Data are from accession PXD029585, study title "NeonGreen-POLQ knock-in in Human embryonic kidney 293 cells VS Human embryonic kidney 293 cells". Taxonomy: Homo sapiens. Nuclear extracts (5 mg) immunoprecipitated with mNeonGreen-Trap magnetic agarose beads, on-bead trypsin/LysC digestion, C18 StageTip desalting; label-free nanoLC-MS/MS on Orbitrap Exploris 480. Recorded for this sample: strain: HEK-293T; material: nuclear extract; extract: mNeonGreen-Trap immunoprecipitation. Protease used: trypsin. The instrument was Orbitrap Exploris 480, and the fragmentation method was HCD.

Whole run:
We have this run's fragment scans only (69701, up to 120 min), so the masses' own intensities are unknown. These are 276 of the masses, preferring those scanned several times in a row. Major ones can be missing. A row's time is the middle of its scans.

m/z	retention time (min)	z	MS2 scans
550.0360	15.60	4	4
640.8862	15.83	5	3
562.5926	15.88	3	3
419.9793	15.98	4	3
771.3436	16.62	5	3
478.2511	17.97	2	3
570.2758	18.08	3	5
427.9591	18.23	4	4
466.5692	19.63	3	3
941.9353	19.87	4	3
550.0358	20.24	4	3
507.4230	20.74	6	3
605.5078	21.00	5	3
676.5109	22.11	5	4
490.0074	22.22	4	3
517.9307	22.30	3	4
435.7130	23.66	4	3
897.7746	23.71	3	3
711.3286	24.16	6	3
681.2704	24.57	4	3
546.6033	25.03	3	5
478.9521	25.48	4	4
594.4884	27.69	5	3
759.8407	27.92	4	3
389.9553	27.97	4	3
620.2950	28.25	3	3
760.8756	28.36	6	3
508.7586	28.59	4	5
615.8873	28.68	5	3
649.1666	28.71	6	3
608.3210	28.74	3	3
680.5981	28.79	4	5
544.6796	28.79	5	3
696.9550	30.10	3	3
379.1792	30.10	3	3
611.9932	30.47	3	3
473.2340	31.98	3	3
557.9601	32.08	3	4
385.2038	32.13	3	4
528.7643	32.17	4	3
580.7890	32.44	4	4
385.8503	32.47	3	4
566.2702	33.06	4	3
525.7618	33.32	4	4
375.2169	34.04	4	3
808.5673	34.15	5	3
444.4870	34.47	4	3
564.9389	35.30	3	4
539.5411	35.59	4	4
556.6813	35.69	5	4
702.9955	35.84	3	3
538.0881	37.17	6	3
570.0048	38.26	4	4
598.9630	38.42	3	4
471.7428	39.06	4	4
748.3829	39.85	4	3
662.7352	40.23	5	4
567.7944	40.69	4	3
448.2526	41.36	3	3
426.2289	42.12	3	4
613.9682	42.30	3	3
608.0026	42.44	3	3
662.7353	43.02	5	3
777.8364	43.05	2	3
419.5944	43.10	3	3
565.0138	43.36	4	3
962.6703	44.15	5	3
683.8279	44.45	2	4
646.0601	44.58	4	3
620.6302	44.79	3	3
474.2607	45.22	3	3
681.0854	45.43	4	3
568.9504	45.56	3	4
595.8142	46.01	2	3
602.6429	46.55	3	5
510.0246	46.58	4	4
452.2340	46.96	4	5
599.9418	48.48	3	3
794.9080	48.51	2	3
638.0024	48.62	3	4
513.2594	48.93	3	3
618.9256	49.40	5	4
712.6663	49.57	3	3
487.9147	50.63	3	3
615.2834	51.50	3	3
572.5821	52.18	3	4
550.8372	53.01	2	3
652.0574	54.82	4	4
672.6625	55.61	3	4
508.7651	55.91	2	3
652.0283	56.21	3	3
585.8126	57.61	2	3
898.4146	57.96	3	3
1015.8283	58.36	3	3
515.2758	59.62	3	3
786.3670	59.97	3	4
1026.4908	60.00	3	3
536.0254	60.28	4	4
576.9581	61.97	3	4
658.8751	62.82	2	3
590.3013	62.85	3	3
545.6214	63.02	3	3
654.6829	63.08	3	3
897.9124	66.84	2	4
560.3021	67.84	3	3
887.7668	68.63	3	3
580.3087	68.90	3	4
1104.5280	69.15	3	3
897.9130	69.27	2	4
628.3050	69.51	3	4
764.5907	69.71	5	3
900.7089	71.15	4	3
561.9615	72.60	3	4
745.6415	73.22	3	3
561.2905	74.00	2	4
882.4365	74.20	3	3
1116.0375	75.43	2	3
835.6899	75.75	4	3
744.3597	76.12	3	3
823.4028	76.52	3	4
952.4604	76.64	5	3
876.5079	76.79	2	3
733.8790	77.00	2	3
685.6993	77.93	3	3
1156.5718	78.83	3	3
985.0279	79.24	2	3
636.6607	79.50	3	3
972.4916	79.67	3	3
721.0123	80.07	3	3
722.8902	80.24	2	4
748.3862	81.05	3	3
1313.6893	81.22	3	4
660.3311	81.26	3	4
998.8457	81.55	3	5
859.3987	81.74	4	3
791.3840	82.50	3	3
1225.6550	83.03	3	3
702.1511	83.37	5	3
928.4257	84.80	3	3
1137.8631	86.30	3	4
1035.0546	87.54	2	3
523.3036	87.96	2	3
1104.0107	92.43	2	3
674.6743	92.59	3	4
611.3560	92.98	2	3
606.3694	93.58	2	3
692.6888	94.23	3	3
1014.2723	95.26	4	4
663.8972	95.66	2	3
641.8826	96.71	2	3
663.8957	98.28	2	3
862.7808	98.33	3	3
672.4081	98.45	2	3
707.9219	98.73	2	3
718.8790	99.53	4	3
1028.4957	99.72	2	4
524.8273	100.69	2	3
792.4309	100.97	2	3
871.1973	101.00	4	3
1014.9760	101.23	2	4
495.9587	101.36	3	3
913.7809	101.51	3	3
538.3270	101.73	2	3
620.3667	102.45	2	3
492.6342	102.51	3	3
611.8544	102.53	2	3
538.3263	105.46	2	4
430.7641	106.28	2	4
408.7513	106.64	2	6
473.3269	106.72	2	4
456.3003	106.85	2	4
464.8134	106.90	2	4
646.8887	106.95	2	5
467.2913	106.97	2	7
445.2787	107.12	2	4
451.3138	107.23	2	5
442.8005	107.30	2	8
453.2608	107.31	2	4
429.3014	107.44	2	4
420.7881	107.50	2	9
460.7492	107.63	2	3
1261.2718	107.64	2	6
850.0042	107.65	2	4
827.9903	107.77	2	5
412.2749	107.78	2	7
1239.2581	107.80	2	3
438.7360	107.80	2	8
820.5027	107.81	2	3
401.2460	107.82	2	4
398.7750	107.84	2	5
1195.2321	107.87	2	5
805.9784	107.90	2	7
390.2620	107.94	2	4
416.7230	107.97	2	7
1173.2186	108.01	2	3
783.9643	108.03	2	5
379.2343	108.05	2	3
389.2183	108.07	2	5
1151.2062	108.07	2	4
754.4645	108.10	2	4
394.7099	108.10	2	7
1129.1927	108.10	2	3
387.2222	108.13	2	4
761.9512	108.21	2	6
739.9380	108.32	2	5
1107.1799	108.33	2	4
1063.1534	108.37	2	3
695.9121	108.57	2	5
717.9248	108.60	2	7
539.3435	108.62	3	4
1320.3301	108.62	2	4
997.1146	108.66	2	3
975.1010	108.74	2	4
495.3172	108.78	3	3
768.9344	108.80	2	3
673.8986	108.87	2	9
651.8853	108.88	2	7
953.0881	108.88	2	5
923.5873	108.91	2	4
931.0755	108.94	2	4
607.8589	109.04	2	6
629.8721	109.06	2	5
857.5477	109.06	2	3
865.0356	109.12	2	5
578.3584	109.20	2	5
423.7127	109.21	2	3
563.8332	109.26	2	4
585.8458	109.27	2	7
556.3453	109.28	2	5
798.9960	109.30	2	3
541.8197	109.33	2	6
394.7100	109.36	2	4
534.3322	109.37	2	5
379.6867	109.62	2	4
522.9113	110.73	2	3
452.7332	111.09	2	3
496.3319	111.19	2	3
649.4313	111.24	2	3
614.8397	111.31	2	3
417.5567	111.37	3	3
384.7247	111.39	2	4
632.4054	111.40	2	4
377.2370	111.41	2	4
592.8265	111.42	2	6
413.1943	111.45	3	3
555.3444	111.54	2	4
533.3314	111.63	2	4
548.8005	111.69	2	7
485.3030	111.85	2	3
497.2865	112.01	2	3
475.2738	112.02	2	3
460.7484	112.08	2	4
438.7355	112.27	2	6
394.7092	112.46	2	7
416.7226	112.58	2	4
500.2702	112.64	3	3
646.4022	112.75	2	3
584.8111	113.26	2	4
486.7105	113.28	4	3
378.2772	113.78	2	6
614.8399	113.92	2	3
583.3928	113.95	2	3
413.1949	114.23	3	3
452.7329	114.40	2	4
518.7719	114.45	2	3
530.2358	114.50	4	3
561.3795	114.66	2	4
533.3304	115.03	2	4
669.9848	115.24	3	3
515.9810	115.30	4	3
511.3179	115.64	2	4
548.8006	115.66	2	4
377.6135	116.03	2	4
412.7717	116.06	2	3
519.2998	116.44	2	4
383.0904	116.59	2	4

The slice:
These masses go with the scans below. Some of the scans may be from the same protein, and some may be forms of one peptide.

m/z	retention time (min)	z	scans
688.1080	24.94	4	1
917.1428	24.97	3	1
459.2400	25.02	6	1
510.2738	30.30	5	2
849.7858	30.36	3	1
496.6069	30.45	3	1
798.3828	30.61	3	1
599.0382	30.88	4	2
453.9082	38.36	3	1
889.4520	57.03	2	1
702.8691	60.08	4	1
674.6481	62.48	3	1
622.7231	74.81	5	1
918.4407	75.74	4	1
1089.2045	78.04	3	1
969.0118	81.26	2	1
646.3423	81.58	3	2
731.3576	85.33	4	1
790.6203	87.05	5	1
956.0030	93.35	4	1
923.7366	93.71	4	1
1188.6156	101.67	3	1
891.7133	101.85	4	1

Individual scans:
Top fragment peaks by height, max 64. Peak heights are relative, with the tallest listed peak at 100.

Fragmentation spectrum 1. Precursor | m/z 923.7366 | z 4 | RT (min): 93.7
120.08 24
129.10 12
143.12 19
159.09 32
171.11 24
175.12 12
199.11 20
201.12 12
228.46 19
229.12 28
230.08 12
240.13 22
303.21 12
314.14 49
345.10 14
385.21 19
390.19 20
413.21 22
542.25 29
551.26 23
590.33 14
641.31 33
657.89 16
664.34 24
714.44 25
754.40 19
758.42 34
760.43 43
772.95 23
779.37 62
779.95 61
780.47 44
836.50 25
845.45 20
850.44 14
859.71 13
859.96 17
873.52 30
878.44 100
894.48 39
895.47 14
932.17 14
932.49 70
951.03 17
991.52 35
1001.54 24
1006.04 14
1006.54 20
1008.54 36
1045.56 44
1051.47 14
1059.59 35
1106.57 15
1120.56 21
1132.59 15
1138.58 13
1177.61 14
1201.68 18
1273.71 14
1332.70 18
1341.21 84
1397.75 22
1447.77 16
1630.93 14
Identified fragments:
1341.21	y22^2
314.14	internal PTD
760.43	y6
894.48	y22^3
1059.59	y8
758.42	internal PFLTLW
641.31	internal PTDVEV
159.09	immonium W
873.52	y7
542.25	internal PTDVE
120.08	immonium F
413.21	internal PTDV
240.13	b3-H2O
1397.75	y23^2
1006.54	y16^2 M+1
1332.70	y22-NH3^2
1006.04	y16^2
1630.93	y13
932.17	y23^3
1177.61	y19^2
1273.71	y10
303.21	y2
129.10	y1-H2O
Assignment: GSIPTDVEVLPTETEIHNEPFLTLWLTQVERK, 0.90
From: Proliferation marker protein Ki-67 (MKI67, P46013)

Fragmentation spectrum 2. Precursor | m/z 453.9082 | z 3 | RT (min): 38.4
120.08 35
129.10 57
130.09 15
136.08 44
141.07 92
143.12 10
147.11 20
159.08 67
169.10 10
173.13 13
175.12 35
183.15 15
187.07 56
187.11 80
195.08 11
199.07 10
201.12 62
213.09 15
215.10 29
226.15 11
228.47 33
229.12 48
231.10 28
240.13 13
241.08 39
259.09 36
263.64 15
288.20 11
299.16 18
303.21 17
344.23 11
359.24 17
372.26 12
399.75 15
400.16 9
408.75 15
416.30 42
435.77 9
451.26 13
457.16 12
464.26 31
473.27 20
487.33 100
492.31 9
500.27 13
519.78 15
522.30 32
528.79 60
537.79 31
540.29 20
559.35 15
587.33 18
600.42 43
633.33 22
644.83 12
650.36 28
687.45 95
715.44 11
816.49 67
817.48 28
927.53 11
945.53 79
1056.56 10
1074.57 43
Identified fragments:
487.33	y4
687.45	y6
187.11	internal DV-CO
945.53	y8
159.08	a2
816.49	y7
201.12	internal SL
528.79	y9-H2O^2
129.10	y1-H2O
187.07	b2
229.12	internal VE
1074.57	y9
600.42	y5
416.30	y3
241.08	internal EE-H2O
259.09	internal EE
537.79	y9^2
464.26	y8-H2O^2
215.10	internal DV
231.10	internal EE-CO
473.27	y8^2
147.11	y1
587.33	y10^2
303.21	y2
399.75	y7-H2O^2
130.09	y1-NH3
408.75	y7^2
173.13	internal SL-CO
644.83	y11^2
927.53	y8-H2O
344.23	y6^2
1056.56	y9-H2O
Assignment: ADVEEESLALRK, 0.99
From: Proliferation marker protein Ki-67 (MKI67, P46013)

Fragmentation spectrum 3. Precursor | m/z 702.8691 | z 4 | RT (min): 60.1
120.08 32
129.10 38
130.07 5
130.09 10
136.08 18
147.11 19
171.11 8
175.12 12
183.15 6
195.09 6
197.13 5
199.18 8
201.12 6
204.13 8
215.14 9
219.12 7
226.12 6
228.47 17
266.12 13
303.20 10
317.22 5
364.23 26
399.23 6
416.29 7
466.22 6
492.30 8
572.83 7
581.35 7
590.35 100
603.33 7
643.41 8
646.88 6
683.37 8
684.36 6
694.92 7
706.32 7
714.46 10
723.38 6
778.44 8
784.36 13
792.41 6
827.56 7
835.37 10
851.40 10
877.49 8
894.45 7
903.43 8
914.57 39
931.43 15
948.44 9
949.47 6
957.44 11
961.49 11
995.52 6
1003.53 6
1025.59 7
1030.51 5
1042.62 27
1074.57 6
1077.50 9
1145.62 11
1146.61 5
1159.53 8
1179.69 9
Identified fragments:
129.10	y1-H2O
147.11	y1
1145.62	y11
961.49	y9
130.09	y1-NH3
204.13	y2
683.37	b6
171.11	a2
894.45	y17^2
1074.57	y10
317.22	y3
Assignment: TPVKEQPQLTSTCHIAISNSENLLGK, 0.90
From: Proliferation marker protein Ki-67 (MKI67, P46013)

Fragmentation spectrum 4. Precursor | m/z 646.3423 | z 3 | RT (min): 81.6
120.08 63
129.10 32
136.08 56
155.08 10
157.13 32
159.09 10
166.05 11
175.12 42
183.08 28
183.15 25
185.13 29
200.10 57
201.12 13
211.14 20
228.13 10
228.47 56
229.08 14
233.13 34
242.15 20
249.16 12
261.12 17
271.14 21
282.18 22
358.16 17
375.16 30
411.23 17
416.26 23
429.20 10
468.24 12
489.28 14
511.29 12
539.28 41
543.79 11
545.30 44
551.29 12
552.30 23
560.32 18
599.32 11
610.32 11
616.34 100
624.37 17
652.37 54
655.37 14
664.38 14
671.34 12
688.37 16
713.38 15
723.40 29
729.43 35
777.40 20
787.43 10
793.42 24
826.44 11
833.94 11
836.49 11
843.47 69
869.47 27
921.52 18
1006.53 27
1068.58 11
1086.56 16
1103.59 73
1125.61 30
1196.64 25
Identified fragments:
120.08	immonium F
200.10	b2
175.12	y1
1125.61	y9
183.08	b2-NH3
869.47	y15^2
1196.64	y10
793.42	y6
271.14	b3
242.15	internal LAG
777.40	y13^2
921.52	y7
358.16	internal LED
655.37	y11^2
664.38	y5
551.29	y4
1068.58	y8
833.94	y14^2
429.20	internal ALED
Assignment: AQALEDLAGFKELFQTR, 0.99
From: Proliferation marker protein Ki-67 (MKI67, P46013)

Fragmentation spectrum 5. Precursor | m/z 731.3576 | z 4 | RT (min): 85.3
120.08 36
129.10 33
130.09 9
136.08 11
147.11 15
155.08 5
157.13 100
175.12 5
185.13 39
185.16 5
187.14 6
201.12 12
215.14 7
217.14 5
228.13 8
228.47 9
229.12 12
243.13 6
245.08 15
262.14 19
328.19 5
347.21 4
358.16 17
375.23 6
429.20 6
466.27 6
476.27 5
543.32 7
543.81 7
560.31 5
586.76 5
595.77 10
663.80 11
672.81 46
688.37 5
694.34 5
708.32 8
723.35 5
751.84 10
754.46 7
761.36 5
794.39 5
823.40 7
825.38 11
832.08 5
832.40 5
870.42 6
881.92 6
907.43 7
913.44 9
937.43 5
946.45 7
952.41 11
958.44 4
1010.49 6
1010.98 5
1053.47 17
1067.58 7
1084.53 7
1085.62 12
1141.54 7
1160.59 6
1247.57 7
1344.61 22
Identified fragments:
157.13	a2
672.81	y12^2
185.13	b2
120.08	immonium F
129.10	y1-H2O
1344.61	y12
262.14	y2
1053.47	y9
358.16	internal LED
147.11	y1
245.08	internal ED
201.12	internal DL-CO
229.12	internal DL
663.80	y12-H2O^2
825.38	y15^2
751.84	y14^2
595.77	y10^2
130.09	y1-NH3
913.44	y24^3
708.32	y13^2
215.14	internal TI
946.45	y17^2
1247.57	y11
1141.54	y20^2
823.40	y7
1160.59	b10
870.42	y23^3
243.13	internal LE
429.20	b4
187.14	internal TI-CO
375.23	y3
1010.49	y18^2
881.92	y16^2
694.34	y6
794.39	y21^3
476.27	y4
832.08	y22^3
586.76	y10-H2O^2
937.43	y17-H2O^2
155.08	internal PG
328.19	internal DLV
761.36	y20^3
Assignment: ALEDLVDFKELFSAPGHTEESMTIDK, 0.99
From: Proliferation marker protein Ki-67 (MKI67, P46013)

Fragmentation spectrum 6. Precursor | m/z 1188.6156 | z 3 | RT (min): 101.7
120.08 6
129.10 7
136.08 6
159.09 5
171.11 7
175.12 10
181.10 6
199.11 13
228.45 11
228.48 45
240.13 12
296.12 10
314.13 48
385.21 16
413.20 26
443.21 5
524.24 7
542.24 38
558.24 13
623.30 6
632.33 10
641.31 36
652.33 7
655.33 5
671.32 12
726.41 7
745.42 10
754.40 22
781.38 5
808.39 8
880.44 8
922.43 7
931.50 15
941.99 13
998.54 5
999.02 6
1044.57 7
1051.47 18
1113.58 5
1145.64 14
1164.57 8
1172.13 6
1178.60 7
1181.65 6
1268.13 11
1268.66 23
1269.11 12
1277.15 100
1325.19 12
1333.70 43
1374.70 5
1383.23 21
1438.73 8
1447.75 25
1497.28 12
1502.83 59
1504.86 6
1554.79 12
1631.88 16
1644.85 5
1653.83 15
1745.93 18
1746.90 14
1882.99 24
Against scan 1, the neutral mass is about 128.09 Da lighter. Shifted by that mass: that scan's y2 to 175.12 (y1 here), y6 to 632.33 (y5 here), y7 to 745.42 (y6 here), y8 to 931.50 (y7 here), y10 to 1145.64 (y9 here).
Identified fragments:
1277.15	y21^2
1502.83	y12
314.13	internal PTD
1333.70	y22^2
542.24	internal PTDVE
641.31	internal PTDVEV
413.20	internal PTDV
1447.75	y24^2
1882.99	y15
1383.23	y23^2
1745.93	y14
1631.88	y13
1653.83	y28^2
931.50	y7
1145.64	y9
558.24	internal PTETE
199.11	internal PT
941.99	y15^2
1325.19	y22-NH3^2
1497.28	y25^2
671.32	internal PTETEI
240.13	b3-H2O
1554.79	y26^2
1268.13	y21-H2O^2
296.12	internal PTD-H2O
745.42	y6
175.12	y1
632.33	y5
880.44	b9-H2O
1438.73	y24-H2O^2
171.11	internal PT-CO
652.33	b7-H2O
1044.57	y8
120.08	immonium F
181.10	internal PT-H2O
1113.58	y18^2
159.09	immonium W
1374.70	y23-NH3^2
443.21	internal DVEV
781.38	b8-H2O
998.54	y16^2
1644.85	y28-H2O^2
Assignment: GSIPTDVEVLPTETEIHNEPFLTLWLTQVER, 0.99
From: Proliferation marker protein Ki-67 (MKI67, P46013)

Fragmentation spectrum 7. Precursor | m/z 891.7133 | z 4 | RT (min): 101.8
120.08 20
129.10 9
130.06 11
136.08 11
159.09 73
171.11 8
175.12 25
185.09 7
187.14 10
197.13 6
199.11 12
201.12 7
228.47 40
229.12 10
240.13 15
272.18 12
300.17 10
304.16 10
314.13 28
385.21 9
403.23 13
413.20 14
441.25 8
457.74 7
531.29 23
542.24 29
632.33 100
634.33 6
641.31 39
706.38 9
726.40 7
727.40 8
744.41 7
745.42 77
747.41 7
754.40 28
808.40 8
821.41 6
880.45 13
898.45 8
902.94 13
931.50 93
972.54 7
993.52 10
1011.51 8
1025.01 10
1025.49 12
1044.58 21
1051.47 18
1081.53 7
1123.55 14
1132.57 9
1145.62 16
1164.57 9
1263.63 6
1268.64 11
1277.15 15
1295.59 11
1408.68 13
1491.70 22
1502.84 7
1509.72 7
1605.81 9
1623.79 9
The same neutral mass as scan 6, in a different charge state and at about the same time. The peaks in common include scan 6's y1, y5, y6, y7, y8, y9, y12 and y21^2.
Identified fragments:
632.33	y5
931.50	y7
745.42	y6
159.09	immonium W
641.31	internal PTDVEV
542.24	internal PTDVE
314.13	internal PTD
175.12	y1
531.29	y4
1044.58	y8
120.08	immonium F
1145.62	y9
240.13	b3-H2O
1277.15	y21^2
413.20	internal PTDV
403.23	y3
272.18	internal LW-CO
199.11	internal PT
1268.64	y21-NH3^2
304.16	y2
300.17	internal LW
993.52	b10-H2O
229.12	internal VE
171.11	internal PT-CO
898.45	b9
727.40	y6-H2O
1502.84	y12
201.12	internal SI
457.74	y7-NH3^2
Assignment: GSIPTDVEVLPTETEIHNEPFLTLWLTQVER, 0.90
From: Proliferation marker protein Ki-67 (MKI67, P46013)

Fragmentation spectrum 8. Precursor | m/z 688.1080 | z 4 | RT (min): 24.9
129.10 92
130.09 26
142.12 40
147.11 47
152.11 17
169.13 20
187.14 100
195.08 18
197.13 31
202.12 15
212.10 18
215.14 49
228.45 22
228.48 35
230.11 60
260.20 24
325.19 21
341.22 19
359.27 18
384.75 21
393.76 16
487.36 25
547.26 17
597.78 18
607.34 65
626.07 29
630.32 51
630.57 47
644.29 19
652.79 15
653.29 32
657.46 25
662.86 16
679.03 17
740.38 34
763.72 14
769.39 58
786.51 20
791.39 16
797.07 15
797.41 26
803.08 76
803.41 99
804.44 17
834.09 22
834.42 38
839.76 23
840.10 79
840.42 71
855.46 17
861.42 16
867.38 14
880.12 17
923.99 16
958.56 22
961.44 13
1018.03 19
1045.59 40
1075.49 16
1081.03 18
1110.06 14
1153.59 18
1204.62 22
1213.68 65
Identified fragments:
187.14	a2
129.10	y1-H2O
803.08	y23^3
1213.68	y12
607.34	y12^2
230.11	internal TQ
769.39	y22^3
215.14	b2
147.11	y1
1045.59	y10
740.38	y21^3
197.13	b2-H2O
130.09	y1-NH3
487.36	y4
657.46	y6
260.20	y2
958.56	y9
325.19	b3-H2O
384.75	y7-H2O^2
786.51	y7
359.27	y3
1153.59	y22^2
212.10	internal TQ-H2O
804.44	y15^2
1075.49	b21^2
393.76	y7^2
662.86	y13-H2O^2
202.12	internal TQ-CO
1110.06	y21^2
Assignment: LTQTSGQSTHTHKEPASGDEGIKVLK, 0.99
From: Proliferation marker protein Ki-67 (MKI67, P46013)

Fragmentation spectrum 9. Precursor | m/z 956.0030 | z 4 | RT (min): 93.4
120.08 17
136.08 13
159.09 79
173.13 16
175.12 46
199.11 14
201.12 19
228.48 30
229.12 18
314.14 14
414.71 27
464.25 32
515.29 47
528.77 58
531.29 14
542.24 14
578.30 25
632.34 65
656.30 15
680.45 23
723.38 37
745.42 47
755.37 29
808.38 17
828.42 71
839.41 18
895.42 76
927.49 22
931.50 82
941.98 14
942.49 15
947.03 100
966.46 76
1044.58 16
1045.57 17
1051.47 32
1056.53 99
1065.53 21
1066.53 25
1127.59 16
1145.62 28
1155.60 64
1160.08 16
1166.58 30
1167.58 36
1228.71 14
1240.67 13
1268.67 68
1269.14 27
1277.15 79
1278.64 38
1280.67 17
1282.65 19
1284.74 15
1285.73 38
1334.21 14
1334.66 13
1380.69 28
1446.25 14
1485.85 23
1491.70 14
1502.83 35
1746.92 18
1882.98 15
Against scan 6, the neutral mass is about 257.16 Da heavier. Recurring here: scan 6's y5, y6, y7, y8, y9, y12, y15 and y21^2.
Identified fragments:
1056.53	b10
931.50	y7
159.09	immonium W
1277.15	y21^2
828.42	b8
1268.67	b12
632.34	y5
1155.60	b11
528.77	b10^2
745.42	y6
515.29	b5
175.12	y1
1502.83	y12
464.25	b9^2
1380.69	b25-NH3^2
1145.62	y9
414.71	b8^2
578.30	b11^2
927.49	b9
201.12	internal SI
229.12	internal VE
120.08	immonium F
173.13	internal SI-CO
1160.08	b21^2
1044.58	y8
1882.98	y15
314.14	internal PTD
199.11	internal PT
531.29	y4
Assignment: TRGSIPTDVEVLPTETEIHNEPFLTLWLTQVER, 0.99
From: Proliferation marker protein Ki-67 (MKI67, P46013)

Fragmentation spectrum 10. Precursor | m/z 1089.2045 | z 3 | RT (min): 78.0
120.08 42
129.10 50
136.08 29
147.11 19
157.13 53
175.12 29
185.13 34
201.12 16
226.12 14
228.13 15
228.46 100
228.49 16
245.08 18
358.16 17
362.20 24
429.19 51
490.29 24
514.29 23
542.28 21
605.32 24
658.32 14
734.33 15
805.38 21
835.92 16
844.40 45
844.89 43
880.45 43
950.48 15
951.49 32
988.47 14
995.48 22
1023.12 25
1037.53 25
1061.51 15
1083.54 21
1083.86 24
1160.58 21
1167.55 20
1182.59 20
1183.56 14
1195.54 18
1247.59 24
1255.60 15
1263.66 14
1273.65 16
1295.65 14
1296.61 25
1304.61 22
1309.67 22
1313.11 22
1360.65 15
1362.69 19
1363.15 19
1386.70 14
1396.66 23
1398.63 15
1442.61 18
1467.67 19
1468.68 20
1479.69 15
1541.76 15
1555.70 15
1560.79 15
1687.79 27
Against scan 5, the neutral mass is about 343.19 Da heavier. The peaks in common include scan 5's b2, b4, b10 and y1. Moved by the same mass, divided by the ion's charge: that scan's y2 to 605.32 (y5 here), y6 to 1037.53 (y9 here), y9 to 1396.66 (y12 here), y12 to 1687.79 (y15 here), y12^2 to 844.40 (y15^2 here).
Identified fragments:
157.13	a2
429.19	b4
129.10	y1-H2O
844.40	y15^2
120.08	immonium F
185.13	b2
1687.79	y15
1037.53	y9
362.20	y3
490.29	y4
605.32	y5
1396.66	y12
514.29	a5
1304.61	y23-NH3^2
1313.11	y23^2
542.28	b5
1160.58	b10
1083.54	parent-NH3^3
147.11	y1
358.16	internal LED
1273.65	b11
950.48	y8
1255.60	y22^2
1560.79	b14-H2O
988.47	y18-NH3^2
226.12	internal APG
Assignment: ALEDLVDFKELFSAPGHTEESMTIDKNTK, 0.99
From: Proliferation marker protein Ki-67 (MKI67, P46013)

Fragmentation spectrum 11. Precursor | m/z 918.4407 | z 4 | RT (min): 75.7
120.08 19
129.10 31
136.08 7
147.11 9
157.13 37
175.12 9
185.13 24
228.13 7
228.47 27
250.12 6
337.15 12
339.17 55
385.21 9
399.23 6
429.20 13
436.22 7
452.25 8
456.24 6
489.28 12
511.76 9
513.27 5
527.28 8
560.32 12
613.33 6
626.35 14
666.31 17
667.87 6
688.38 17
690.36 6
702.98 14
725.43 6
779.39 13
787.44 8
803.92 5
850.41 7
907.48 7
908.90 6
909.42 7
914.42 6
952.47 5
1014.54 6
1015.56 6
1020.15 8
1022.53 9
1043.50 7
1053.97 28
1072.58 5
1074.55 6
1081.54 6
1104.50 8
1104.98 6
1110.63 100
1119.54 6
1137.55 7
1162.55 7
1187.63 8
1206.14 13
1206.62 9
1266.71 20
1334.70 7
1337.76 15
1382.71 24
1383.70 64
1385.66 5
Identified fragments:
157.13	a2
129.10	y1-H2O
1053.97	y19^2
185.13	b2
120.08	immonium F
666.31	y6
702.98	y19^3
779.39	y7
429.20	b4
337.15	y3
147.11	y1
511.76	y9^2
1022.53	y9
1104.50	y20^2
1187.63	b11
907.48	y8
436.22	y4
1043.50	y28^3
1334.70	b12
1137.55	y10
1162.55	y31^3
613.33	b6
1119.54	y30^3
1074.55	b10
667.87	b12^2
250.12	y2
Assignment: ALEDLAGFKELFQTPGHTEESMTDDKITEVSCK isolated at M+1, 0.98
From: Proliferation marker protein Ki-67 (MKI67, P46013)

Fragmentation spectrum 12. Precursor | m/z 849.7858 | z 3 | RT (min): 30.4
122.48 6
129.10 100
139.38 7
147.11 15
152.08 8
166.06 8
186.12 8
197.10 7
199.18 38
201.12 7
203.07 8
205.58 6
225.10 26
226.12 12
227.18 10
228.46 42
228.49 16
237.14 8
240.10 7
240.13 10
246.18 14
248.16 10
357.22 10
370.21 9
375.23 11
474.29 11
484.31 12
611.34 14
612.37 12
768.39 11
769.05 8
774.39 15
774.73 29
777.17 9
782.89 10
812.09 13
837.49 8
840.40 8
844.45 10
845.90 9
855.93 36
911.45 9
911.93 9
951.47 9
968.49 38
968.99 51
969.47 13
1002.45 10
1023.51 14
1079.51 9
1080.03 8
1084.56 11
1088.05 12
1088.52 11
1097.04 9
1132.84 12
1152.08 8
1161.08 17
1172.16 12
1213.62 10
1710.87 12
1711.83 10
Identified fragments:
129.10	y1-H2O
968.99	b18^2
968.49	y18^2
199.18	a2
855.93	y16^2
774.73	y21^3 M+1
1161.08	y21^2
774.39	y21^3
147.11	y1
1023.51	y19-H2O^2
246.18	y2
611.34	y5
812.09	y22^3
612.37	b5
1710.87	y16
226.12	internal QP
1088.05	y20-H2O^2
484.31	b4
1088.52	y20-NH3^2
375.23	y3
474.29	y4
1084.56	y10
357.22	y3-H2O
227.18	b2
1213.62	y11
911.45	y17-NH3^2
370.21	internal PSGK
1097.04	y20^2
837.49	b7
1152.08	y21-H2O^2
237.14	internal HV
186.12	internal GK
Assignment: IIKEQPQPSGKQESGSEIHVEVK, 0.99
From: Proliferation marker protein Ki-67 (MKI67, P46013)

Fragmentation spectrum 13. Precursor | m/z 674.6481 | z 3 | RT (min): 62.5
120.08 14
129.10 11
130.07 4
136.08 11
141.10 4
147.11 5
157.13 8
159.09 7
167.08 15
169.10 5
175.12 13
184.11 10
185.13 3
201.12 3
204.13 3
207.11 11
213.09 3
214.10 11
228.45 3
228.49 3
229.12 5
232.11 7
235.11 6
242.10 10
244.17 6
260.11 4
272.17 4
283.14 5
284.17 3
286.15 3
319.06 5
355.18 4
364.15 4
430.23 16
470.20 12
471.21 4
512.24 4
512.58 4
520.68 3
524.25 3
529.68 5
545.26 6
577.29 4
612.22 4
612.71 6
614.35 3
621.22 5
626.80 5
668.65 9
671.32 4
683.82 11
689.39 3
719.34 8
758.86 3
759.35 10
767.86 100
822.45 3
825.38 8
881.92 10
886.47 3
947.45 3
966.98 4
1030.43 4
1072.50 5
Identified fragments:
767.86	y13^2
175.12	y1
136.08	immonium Y
683.82	y11^2
881.92	y15^2
759.35	y13-NH3^2
242.10	b2-H2O
668.65	parent-H2O^3
719.34	y12^2
825.38	y14^2
232.11	a2
159.09	immonium W
545.26	y9^2
626.80	y10^2
283.14	internal PAN
229.12	internal LD
169.10	internal PA
1072.50	y9-NH3
272.17	y2
260.11	b2
355.18	b3-H2O
141.10	internal PA-CO
286.15	internal ER
201.12	internal LD-CO
947.45	y16^2
614.35	y4
758.86	y13-H2O^2
213.09	internal DP
Assignment: QMLDPANYGTGMERWPR, 0.99
From: Proliferation marker protein Ki-67 (MKI67, P46013)

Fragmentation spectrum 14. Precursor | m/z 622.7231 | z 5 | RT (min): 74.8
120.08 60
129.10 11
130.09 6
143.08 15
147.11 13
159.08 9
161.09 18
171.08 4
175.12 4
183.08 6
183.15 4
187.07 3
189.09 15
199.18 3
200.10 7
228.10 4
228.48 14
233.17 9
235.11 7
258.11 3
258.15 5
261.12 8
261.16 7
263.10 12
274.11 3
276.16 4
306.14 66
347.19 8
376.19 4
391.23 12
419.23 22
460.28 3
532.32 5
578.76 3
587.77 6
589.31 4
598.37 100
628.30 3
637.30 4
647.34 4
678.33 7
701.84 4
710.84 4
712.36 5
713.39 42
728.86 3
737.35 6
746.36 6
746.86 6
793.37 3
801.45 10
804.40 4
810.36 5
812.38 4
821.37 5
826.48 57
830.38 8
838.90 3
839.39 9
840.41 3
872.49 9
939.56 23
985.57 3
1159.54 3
Identified fragments:
120.08	immonium F
147.11	y1
129.10	y1-H2O
678.33	y12^2
200.10	b2
130.09	y1-NH3
183.08	b2-NH3
258.15	y2-H2O
712.36	y6
276.16	y2
728.86	y13^2
1159.54	y10
Assignment: AQPLEDLAGLKELFQTPVCTDKPTTHEK, 0.90
From: Proliferation marker protein Ki-67 (MKI67, P46013)

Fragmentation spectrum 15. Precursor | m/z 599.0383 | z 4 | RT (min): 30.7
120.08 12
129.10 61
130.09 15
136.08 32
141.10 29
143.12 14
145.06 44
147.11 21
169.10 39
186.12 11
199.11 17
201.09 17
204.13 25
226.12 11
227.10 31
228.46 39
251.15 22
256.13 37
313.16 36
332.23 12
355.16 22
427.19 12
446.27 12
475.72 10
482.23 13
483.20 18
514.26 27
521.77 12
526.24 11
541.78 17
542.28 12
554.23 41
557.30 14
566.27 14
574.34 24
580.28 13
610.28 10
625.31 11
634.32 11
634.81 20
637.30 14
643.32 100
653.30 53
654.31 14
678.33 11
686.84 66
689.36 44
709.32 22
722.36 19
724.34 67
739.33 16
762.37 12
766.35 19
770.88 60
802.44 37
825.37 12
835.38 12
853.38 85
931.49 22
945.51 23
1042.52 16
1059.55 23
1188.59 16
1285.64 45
Identified fragments:
643.32	y11^2
853.38	b10
724.34	b9
686.84	y12^2
129.10	y1-H2O
770.88	y14^2
653.30	b8
1285.64	y11
689.36	y6
145.06	b2
554.23	b7
169.10	internal PA
802.44	y7
256.13	internal PAS
227.10	internal EP
141.10	internal PA-CO
514.26	y14^3
204.13	y2
574.34	y5
1059.55	y9
931.49	y8
355.16	internal PEQ
147.11	y1
634.81	y11-NH3^2
722.36	y13^2
483.20	b6
199.11	internal EP-CO
201.09	internal AE
1042.52	y9-NH3
1188.59	y10
130.09	y1-NH3
557.30	y5-NH3
482.23	internal PASPE
762.37	y14-NH3^2
332.23	y3
446.27	y4
427.19	b10^2
634.32	y11-H2O^2
625.31	a8
186.12	y2-H2O
526.24	a7
678.33	y12-NH3^2
475.72	b11^2
Assignment: SGGSGHAVAEPASPEQELDQNKGK, 0.99
From: Proliferation marker protein Ki-67 (MKI67, P46013)

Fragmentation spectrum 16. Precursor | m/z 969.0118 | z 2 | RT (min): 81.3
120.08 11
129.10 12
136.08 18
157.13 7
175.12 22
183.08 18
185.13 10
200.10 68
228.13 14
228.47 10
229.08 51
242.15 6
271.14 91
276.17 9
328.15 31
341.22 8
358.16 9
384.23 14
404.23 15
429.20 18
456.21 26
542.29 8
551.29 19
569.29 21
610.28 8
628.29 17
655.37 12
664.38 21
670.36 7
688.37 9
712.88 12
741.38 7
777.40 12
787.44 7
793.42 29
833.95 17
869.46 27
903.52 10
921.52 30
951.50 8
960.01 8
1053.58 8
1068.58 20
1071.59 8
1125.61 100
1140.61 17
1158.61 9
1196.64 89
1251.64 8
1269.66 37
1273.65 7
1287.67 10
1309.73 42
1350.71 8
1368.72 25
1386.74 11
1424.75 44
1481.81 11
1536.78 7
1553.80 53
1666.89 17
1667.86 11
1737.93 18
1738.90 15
Same neutral mass as scan 4, in a different charge state and at about the same time. Shared peaks include that scan's y7, y8, y9, y10, y11^2, y13^2, y14^2 and y15^2.
Identified fragments:
1125.61	y9
271.14	b3
1196.64	y10
200.10	b2
1553.80	y13
1424.75	y12
1309.73	y11
921.52	y7
793.42	y6
869.46	y15^2
1368.72	b13-H2O
175.12	y1
664.38	y5
1068.58	y8
551.29	y4
183.08	b2-NH3
1737.93	y15
429.20	internal ALED
833.95	y14^2
628.29	b6
1666.89	y14
404.23	y3
384.23	b4
655.37	y11^2
777.40	y13^2
712.88	y12^2
1386.74	b13
120.08	immonium F
185.13	internal AL
358.16	internal LED
276.17	y2
960.01	parent-H2O^2
610.28	b6-H2O
157.13	internal AL-CO
741.38	b7
1273.65	b12
1536.78	y13-NH3
242.15	internal LAG
Assignment: AQALEDLAGFKELFQTR, 0.99
From: Proliferation marker protein Ki-67 (MKI67, P46013)

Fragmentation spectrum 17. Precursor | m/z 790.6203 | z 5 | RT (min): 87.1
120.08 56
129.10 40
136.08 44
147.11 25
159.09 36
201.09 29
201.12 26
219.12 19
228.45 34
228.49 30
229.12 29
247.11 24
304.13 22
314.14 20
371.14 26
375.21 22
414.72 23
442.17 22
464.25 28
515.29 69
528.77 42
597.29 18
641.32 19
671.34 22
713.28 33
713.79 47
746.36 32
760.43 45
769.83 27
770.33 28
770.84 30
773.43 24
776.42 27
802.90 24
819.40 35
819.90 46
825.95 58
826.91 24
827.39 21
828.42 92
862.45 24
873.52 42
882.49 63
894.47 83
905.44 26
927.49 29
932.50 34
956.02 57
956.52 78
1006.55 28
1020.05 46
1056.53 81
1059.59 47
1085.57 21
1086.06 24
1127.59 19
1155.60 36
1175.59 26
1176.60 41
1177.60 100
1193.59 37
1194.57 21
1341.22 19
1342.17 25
Against scan 9, this peptide measures about 128.08 Da heavier. The peaks in common include scan 9's b5, b8, b8^2, b9, b9^2, b10, b10^2 and b11. Shifted by that mass: that scan's y5 to 760.43 (y6 here), y6 to 873.52 (y7 here), y7 to 1059.59 (y8 here).
Identified fragments:
828.42	b8
894.47	y22^3
1056.53	b10
515.29	b5
120.08	immonium F
1059.59	y8
760.43	y6
528.77	b10^2
873.52	y7
129.10	y1-H2O
1155.60	b11
159.09	immonium W
927.49	b9
464.25	b9^2
147.11	y1
414.72	b8^2
314.14	internal PTD
Assignment: TRGSIPTDVEVLPTETEIHNEPFLTLWLTQVERK, 0.90
From: Proliferation marker protein Ki-67 (MKI67, P46013)

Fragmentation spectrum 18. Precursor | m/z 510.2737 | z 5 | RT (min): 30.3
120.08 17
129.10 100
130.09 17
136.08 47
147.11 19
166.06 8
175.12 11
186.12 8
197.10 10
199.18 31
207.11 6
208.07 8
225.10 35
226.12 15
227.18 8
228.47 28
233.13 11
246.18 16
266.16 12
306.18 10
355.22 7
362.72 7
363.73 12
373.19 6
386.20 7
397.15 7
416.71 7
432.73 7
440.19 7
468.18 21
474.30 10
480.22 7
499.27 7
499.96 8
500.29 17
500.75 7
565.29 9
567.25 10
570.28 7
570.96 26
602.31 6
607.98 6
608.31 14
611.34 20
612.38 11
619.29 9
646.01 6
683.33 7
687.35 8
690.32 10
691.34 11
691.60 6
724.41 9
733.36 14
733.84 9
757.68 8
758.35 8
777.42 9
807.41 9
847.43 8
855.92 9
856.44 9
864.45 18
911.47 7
Same neutral mass as scan 12, in a different charge state and at about the same time. The peaks in common include that scan's b2, b5, y1, y2, y4, y5 and y16^2.
Identified fragments:
129.10	y1-H2O
199.18	a2
570.96	y16^3
611.34	y5
147.11	y1
130.09	y1-NH3
246.18	y2
612.38	b5
306.18	y5^2
474.30	y4
807.41	y15^2
855.92	y16^2
227.18	b2
847.43	y16-NH3^2
386.20	internal KEQ
362.72	y6^2
355.22	b6^2
499.27	y9^2
646.01	y18^3
Assignment: IIKEQPQPSGKQESGSEIHVEVK, 0.99
From: Proliferation marker protein Ki-67 (MKI67, P46013)

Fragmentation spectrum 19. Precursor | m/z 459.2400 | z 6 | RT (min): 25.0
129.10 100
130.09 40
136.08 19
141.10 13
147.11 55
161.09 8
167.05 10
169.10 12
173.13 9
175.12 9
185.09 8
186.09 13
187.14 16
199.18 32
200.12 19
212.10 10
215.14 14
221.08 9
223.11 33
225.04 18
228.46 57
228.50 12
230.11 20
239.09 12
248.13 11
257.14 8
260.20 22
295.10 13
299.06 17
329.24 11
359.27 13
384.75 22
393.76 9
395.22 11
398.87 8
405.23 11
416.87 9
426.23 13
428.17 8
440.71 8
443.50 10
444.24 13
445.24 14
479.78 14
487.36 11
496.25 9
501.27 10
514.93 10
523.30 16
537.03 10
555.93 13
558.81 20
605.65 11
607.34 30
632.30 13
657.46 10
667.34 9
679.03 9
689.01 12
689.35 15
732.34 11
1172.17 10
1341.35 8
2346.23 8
Identified fragments:
129.10	y1-H2O
147.11	y1
130.09	y1-NH3
607.34	y12^2
384.75	y7-H2O^2
260.20	y2
558.81	y11^2
187.14	a2
523.30	y10^2
479.78	y9^2
215.14	b2
359.27	y3
444.24	b4
426.23	b4-H2O
329.24	y6^2
405.23	y12^3
487.36	y4
657.46	y6
496.25	internal THKE
393.76	y7^2
Assignment: LTQTSGQSTHTHKEPASGDEGIKVLK isolated at M+1, 0.60 / LTQTSGQ(+0.98)STHTHKEPASGDEGIKVLK, 0.25
Deamidation and a 13C precursor both add about 1 Da.
From: Proliferation marker protein Ki-67 (MKI67, P46013)

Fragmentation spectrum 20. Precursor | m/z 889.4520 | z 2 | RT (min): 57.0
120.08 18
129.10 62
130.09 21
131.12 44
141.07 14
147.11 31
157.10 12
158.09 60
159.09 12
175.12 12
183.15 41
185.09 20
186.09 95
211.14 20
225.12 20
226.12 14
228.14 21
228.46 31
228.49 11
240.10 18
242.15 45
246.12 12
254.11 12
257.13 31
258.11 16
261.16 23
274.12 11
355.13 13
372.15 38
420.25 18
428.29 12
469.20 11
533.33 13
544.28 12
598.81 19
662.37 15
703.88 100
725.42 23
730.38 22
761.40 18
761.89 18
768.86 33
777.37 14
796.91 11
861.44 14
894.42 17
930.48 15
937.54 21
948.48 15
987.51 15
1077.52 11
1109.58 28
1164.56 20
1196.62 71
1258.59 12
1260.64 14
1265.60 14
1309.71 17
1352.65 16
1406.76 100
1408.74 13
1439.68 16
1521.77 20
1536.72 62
Identified fragments:
703.88	y13^2
1406.76	y13
186.09	b2
1196.62	y11
129.10	y1-H2O
158.09	a2
183.15	internal PI-CO
372.15	b4
147.11	y1
257.13	b3
1109.58	y10
937.54	y8
130.09	y1-NH3
1521.77	y14
211.14	internal PI
598.81	y11^2
420.25	y4
240.10	b3-NH3
120.08	immonium F
761.40	y14^2
1309.71	y12
258.11	internal AAD
662.37	y6
355.13	b4-NH3
533.33	y5
469.20	b5
796.91	y15^2
Assignment: NAADPISGDFKEISSVK, 0.99
From: Proliferation marker protein Ki-67 (MKI67, P46013)

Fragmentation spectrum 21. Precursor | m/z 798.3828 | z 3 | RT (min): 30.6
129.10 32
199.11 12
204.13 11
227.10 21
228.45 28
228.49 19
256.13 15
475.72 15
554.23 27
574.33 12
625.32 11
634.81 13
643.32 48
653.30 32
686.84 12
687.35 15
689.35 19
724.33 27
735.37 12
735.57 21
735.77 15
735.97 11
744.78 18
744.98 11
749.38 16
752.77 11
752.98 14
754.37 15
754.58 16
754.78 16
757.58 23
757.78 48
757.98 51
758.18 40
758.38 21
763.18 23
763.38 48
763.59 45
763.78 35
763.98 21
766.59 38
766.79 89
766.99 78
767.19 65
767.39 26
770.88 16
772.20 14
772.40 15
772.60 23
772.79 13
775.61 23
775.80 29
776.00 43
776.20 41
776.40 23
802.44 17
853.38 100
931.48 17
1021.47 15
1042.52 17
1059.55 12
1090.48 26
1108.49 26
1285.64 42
Same neutral mass as scan 15, in a different charge state and at about the same time. The peaks in common include scan 15's y6, y7, y8, y9, y11, y11^2, y12^2 and y14^2.
Identified fragments:
853.38	b10
643.32	y11^2
1285.64	y11
653.30	b8
129.10	y1-H2O
724.33	b9
554.23	b7
1090.48	b13-H2O
1108.49	b13
689.35	y6
802.44	y7
931.48	y8
1042.52	y9-NH3
770.88	y14^2
687.35	y12^2 M+1
475.72	b11^2
256.13	internal PAS
1021.47	b12
634.81	y11-NH3^2
574.33	y5
686.84	y12^2
1059.55	y9
204.13	y2
Assignment: SGGSGHAVAEPASPEQELDQNKGK, 0.99
From: Proliferation marker protein Ki-67 (MKI67, P46013)

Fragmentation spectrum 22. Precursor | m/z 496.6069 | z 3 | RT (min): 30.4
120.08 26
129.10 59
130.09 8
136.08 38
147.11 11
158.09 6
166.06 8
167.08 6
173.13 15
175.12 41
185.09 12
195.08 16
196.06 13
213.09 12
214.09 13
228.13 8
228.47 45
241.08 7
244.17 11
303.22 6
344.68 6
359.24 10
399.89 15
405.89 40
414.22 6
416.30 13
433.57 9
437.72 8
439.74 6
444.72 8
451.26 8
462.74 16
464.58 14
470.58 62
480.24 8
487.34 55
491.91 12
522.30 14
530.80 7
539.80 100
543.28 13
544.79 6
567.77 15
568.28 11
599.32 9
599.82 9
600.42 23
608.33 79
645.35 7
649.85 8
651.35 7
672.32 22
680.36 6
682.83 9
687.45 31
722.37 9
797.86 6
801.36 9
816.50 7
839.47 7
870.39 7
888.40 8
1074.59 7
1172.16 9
Compared with scan 2, the neutral mass is about 128.10 Da heavier. Recurring here: that scan's y1, y2, y3, y4, y5, y6, y7 and y9.
Identified fragments:
129.10	y1-H2O
487.34	y4
687.45	y6
600.42	y5
672.32	b6
416.30	y3
543.28	b5
147.11	y1
244.17	y4^2
801.36	b7
130.09	y1-NH3
888.40	b8
816.50	y7
870.39	b8-H2O
1074.59	y9
680.36	y12^2
303.22	y2
Assignment: KADVEEESLALRK, 0.99
From: Proliferation marker protein Ki-67 (MKI67, P46013)

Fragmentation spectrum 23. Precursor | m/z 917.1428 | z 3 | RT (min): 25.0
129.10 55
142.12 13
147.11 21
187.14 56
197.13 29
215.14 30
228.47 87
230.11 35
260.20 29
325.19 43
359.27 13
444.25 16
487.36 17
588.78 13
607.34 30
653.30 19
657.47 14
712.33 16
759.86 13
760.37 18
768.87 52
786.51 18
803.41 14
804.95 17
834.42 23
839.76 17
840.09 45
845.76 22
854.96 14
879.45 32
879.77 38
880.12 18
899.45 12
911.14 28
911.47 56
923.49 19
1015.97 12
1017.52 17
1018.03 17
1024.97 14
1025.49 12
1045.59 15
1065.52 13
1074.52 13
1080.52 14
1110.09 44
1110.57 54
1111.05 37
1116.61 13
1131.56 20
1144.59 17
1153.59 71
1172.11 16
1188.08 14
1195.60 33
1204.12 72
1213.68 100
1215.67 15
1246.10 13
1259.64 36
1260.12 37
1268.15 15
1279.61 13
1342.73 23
The same neutral mass as scan 8, in a different charge state and at about the same time. Shared peaks include scan 8's y3, y4, y6, y7, y10, y12, y12^2 and y22^2.
Identified fragments:
1213.68	y12
1204.12	y23^2
1153.59	y22^2
911.47	parent-NH3^3
187.14	a2
129.10	y1-H2O
768.87	b14^2
1110.09	y21^2
325.19	b3-H2O
1259.64	y24-NH3^2
230.11	internal TQ
1195.60	y23-NH3^2
879.45	y25^3
215.14	b2
607.34	y12^2
197.13	b2-H2O
260.20	y2
911.14	parent-H2O^3
1342.73	y13
845.76	y24^3
147.11	y1
923.49	y17^2
760.37	b14-NH3^2
786.51	y7
487.36	y4
1144.59	y22-H2O^2
444.25	b4
1268.15	y24^2
1045.59	y10
854.96	y16^2
657.47	y6
1116.61	y11
359.27	y3
1279.61	b12
759.86	b14-H2O^2
Assignment: LTQTSGQSTHTHKEPASGDEGIKVLK, 0.99
From: Proliferation marker protein Ki-67 (MKI67, P46013)

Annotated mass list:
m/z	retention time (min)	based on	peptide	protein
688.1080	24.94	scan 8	LTQTSGQSTHTHKEPASGDEGIKVLK	MKI67
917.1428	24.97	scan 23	LTQTSGQSTHTHKEPASGDEGIKVLK	MKI67
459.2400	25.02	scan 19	LTQTSGQSTHTHKEPASGDEGIKVLK isolated at M+1 (uncertain)	MKI67
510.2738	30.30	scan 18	IIKEQPQPSGKQESGSEIHVEVK	MKI67
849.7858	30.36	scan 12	IIKEQPQPSGKQESGSEIHVEVK	MKI67
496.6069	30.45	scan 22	KADVEEESLALRK	MKI67
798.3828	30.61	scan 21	SGGSGHAVAEPASPEQELDQNKGK	MKI67
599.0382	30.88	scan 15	SGGSGHAVAEPASPEQELDQNKGK	MKI67
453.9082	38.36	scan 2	ADVEEESLALRK	MKI67
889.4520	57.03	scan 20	NAADPISGDFKEISSVK	MKI67
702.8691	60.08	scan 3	TPVKEQPQLTSTCHIAISNSENLLGK	MKI67
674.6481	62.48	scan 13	QMLDPANYGTGMERWPR	MKI67
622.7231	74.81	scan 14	AQPLEDLAGLKELFQTPVCTDKPTTHEK	MKI67
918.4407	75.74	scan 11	ALEDLAGFKELFQTPGHTEESMTDDKITEVSCK isolated at M+1	MKI67
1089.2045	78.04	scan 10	ALEDLVDFKELFSAPGHTEESMTIDKNTK	MKI67
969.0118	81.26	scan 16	AQALEDLAGFKELFQTR	MKI67
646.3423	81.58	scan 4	AQALEDLAGFKELFQTR	MKI67
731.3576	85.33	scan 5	ALEDLVDFKELFSAPGHTEESMTIDK	MKI67
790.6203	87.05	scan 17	TRGSIPTDVEVLPTETEIHNEPFLTLWLTQVERK	MKI67
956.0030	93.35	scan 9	TRGSIPTDVEVLPTETEIHNEPFLTLWLTQVER	MKI67
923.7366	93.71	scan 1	GSIPTDVEVLPTETEIHNEPFLTLWLTQVERK	MKI67
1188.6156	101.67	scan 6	GSIPTDVEVLPTETEIHNEPFLTLWLTQVER	MKI67
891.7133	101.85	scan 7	GSIPTDVEVLPTETEIHNEPFLTLWLTQVER	MKI67

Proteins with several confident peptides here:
- Scans 1, 2, 3, 4, 5, 6, 7, 8, 9, 10, 11, 12, 13, 14, 15, 16, 17, 18, 19, 20, 21, 22 and 23: 17 peptides of Proliferation marker protein Ki-67 (MKI67, P46013). These scans cover residues 194-210, 296-319, 422-455, 550-572, 761-786, 1461-1488, 1582-1598, 1950-1982, 2048-2064, 2245-2257, 2555-2583 and 2622-2647 of its 3256 residues.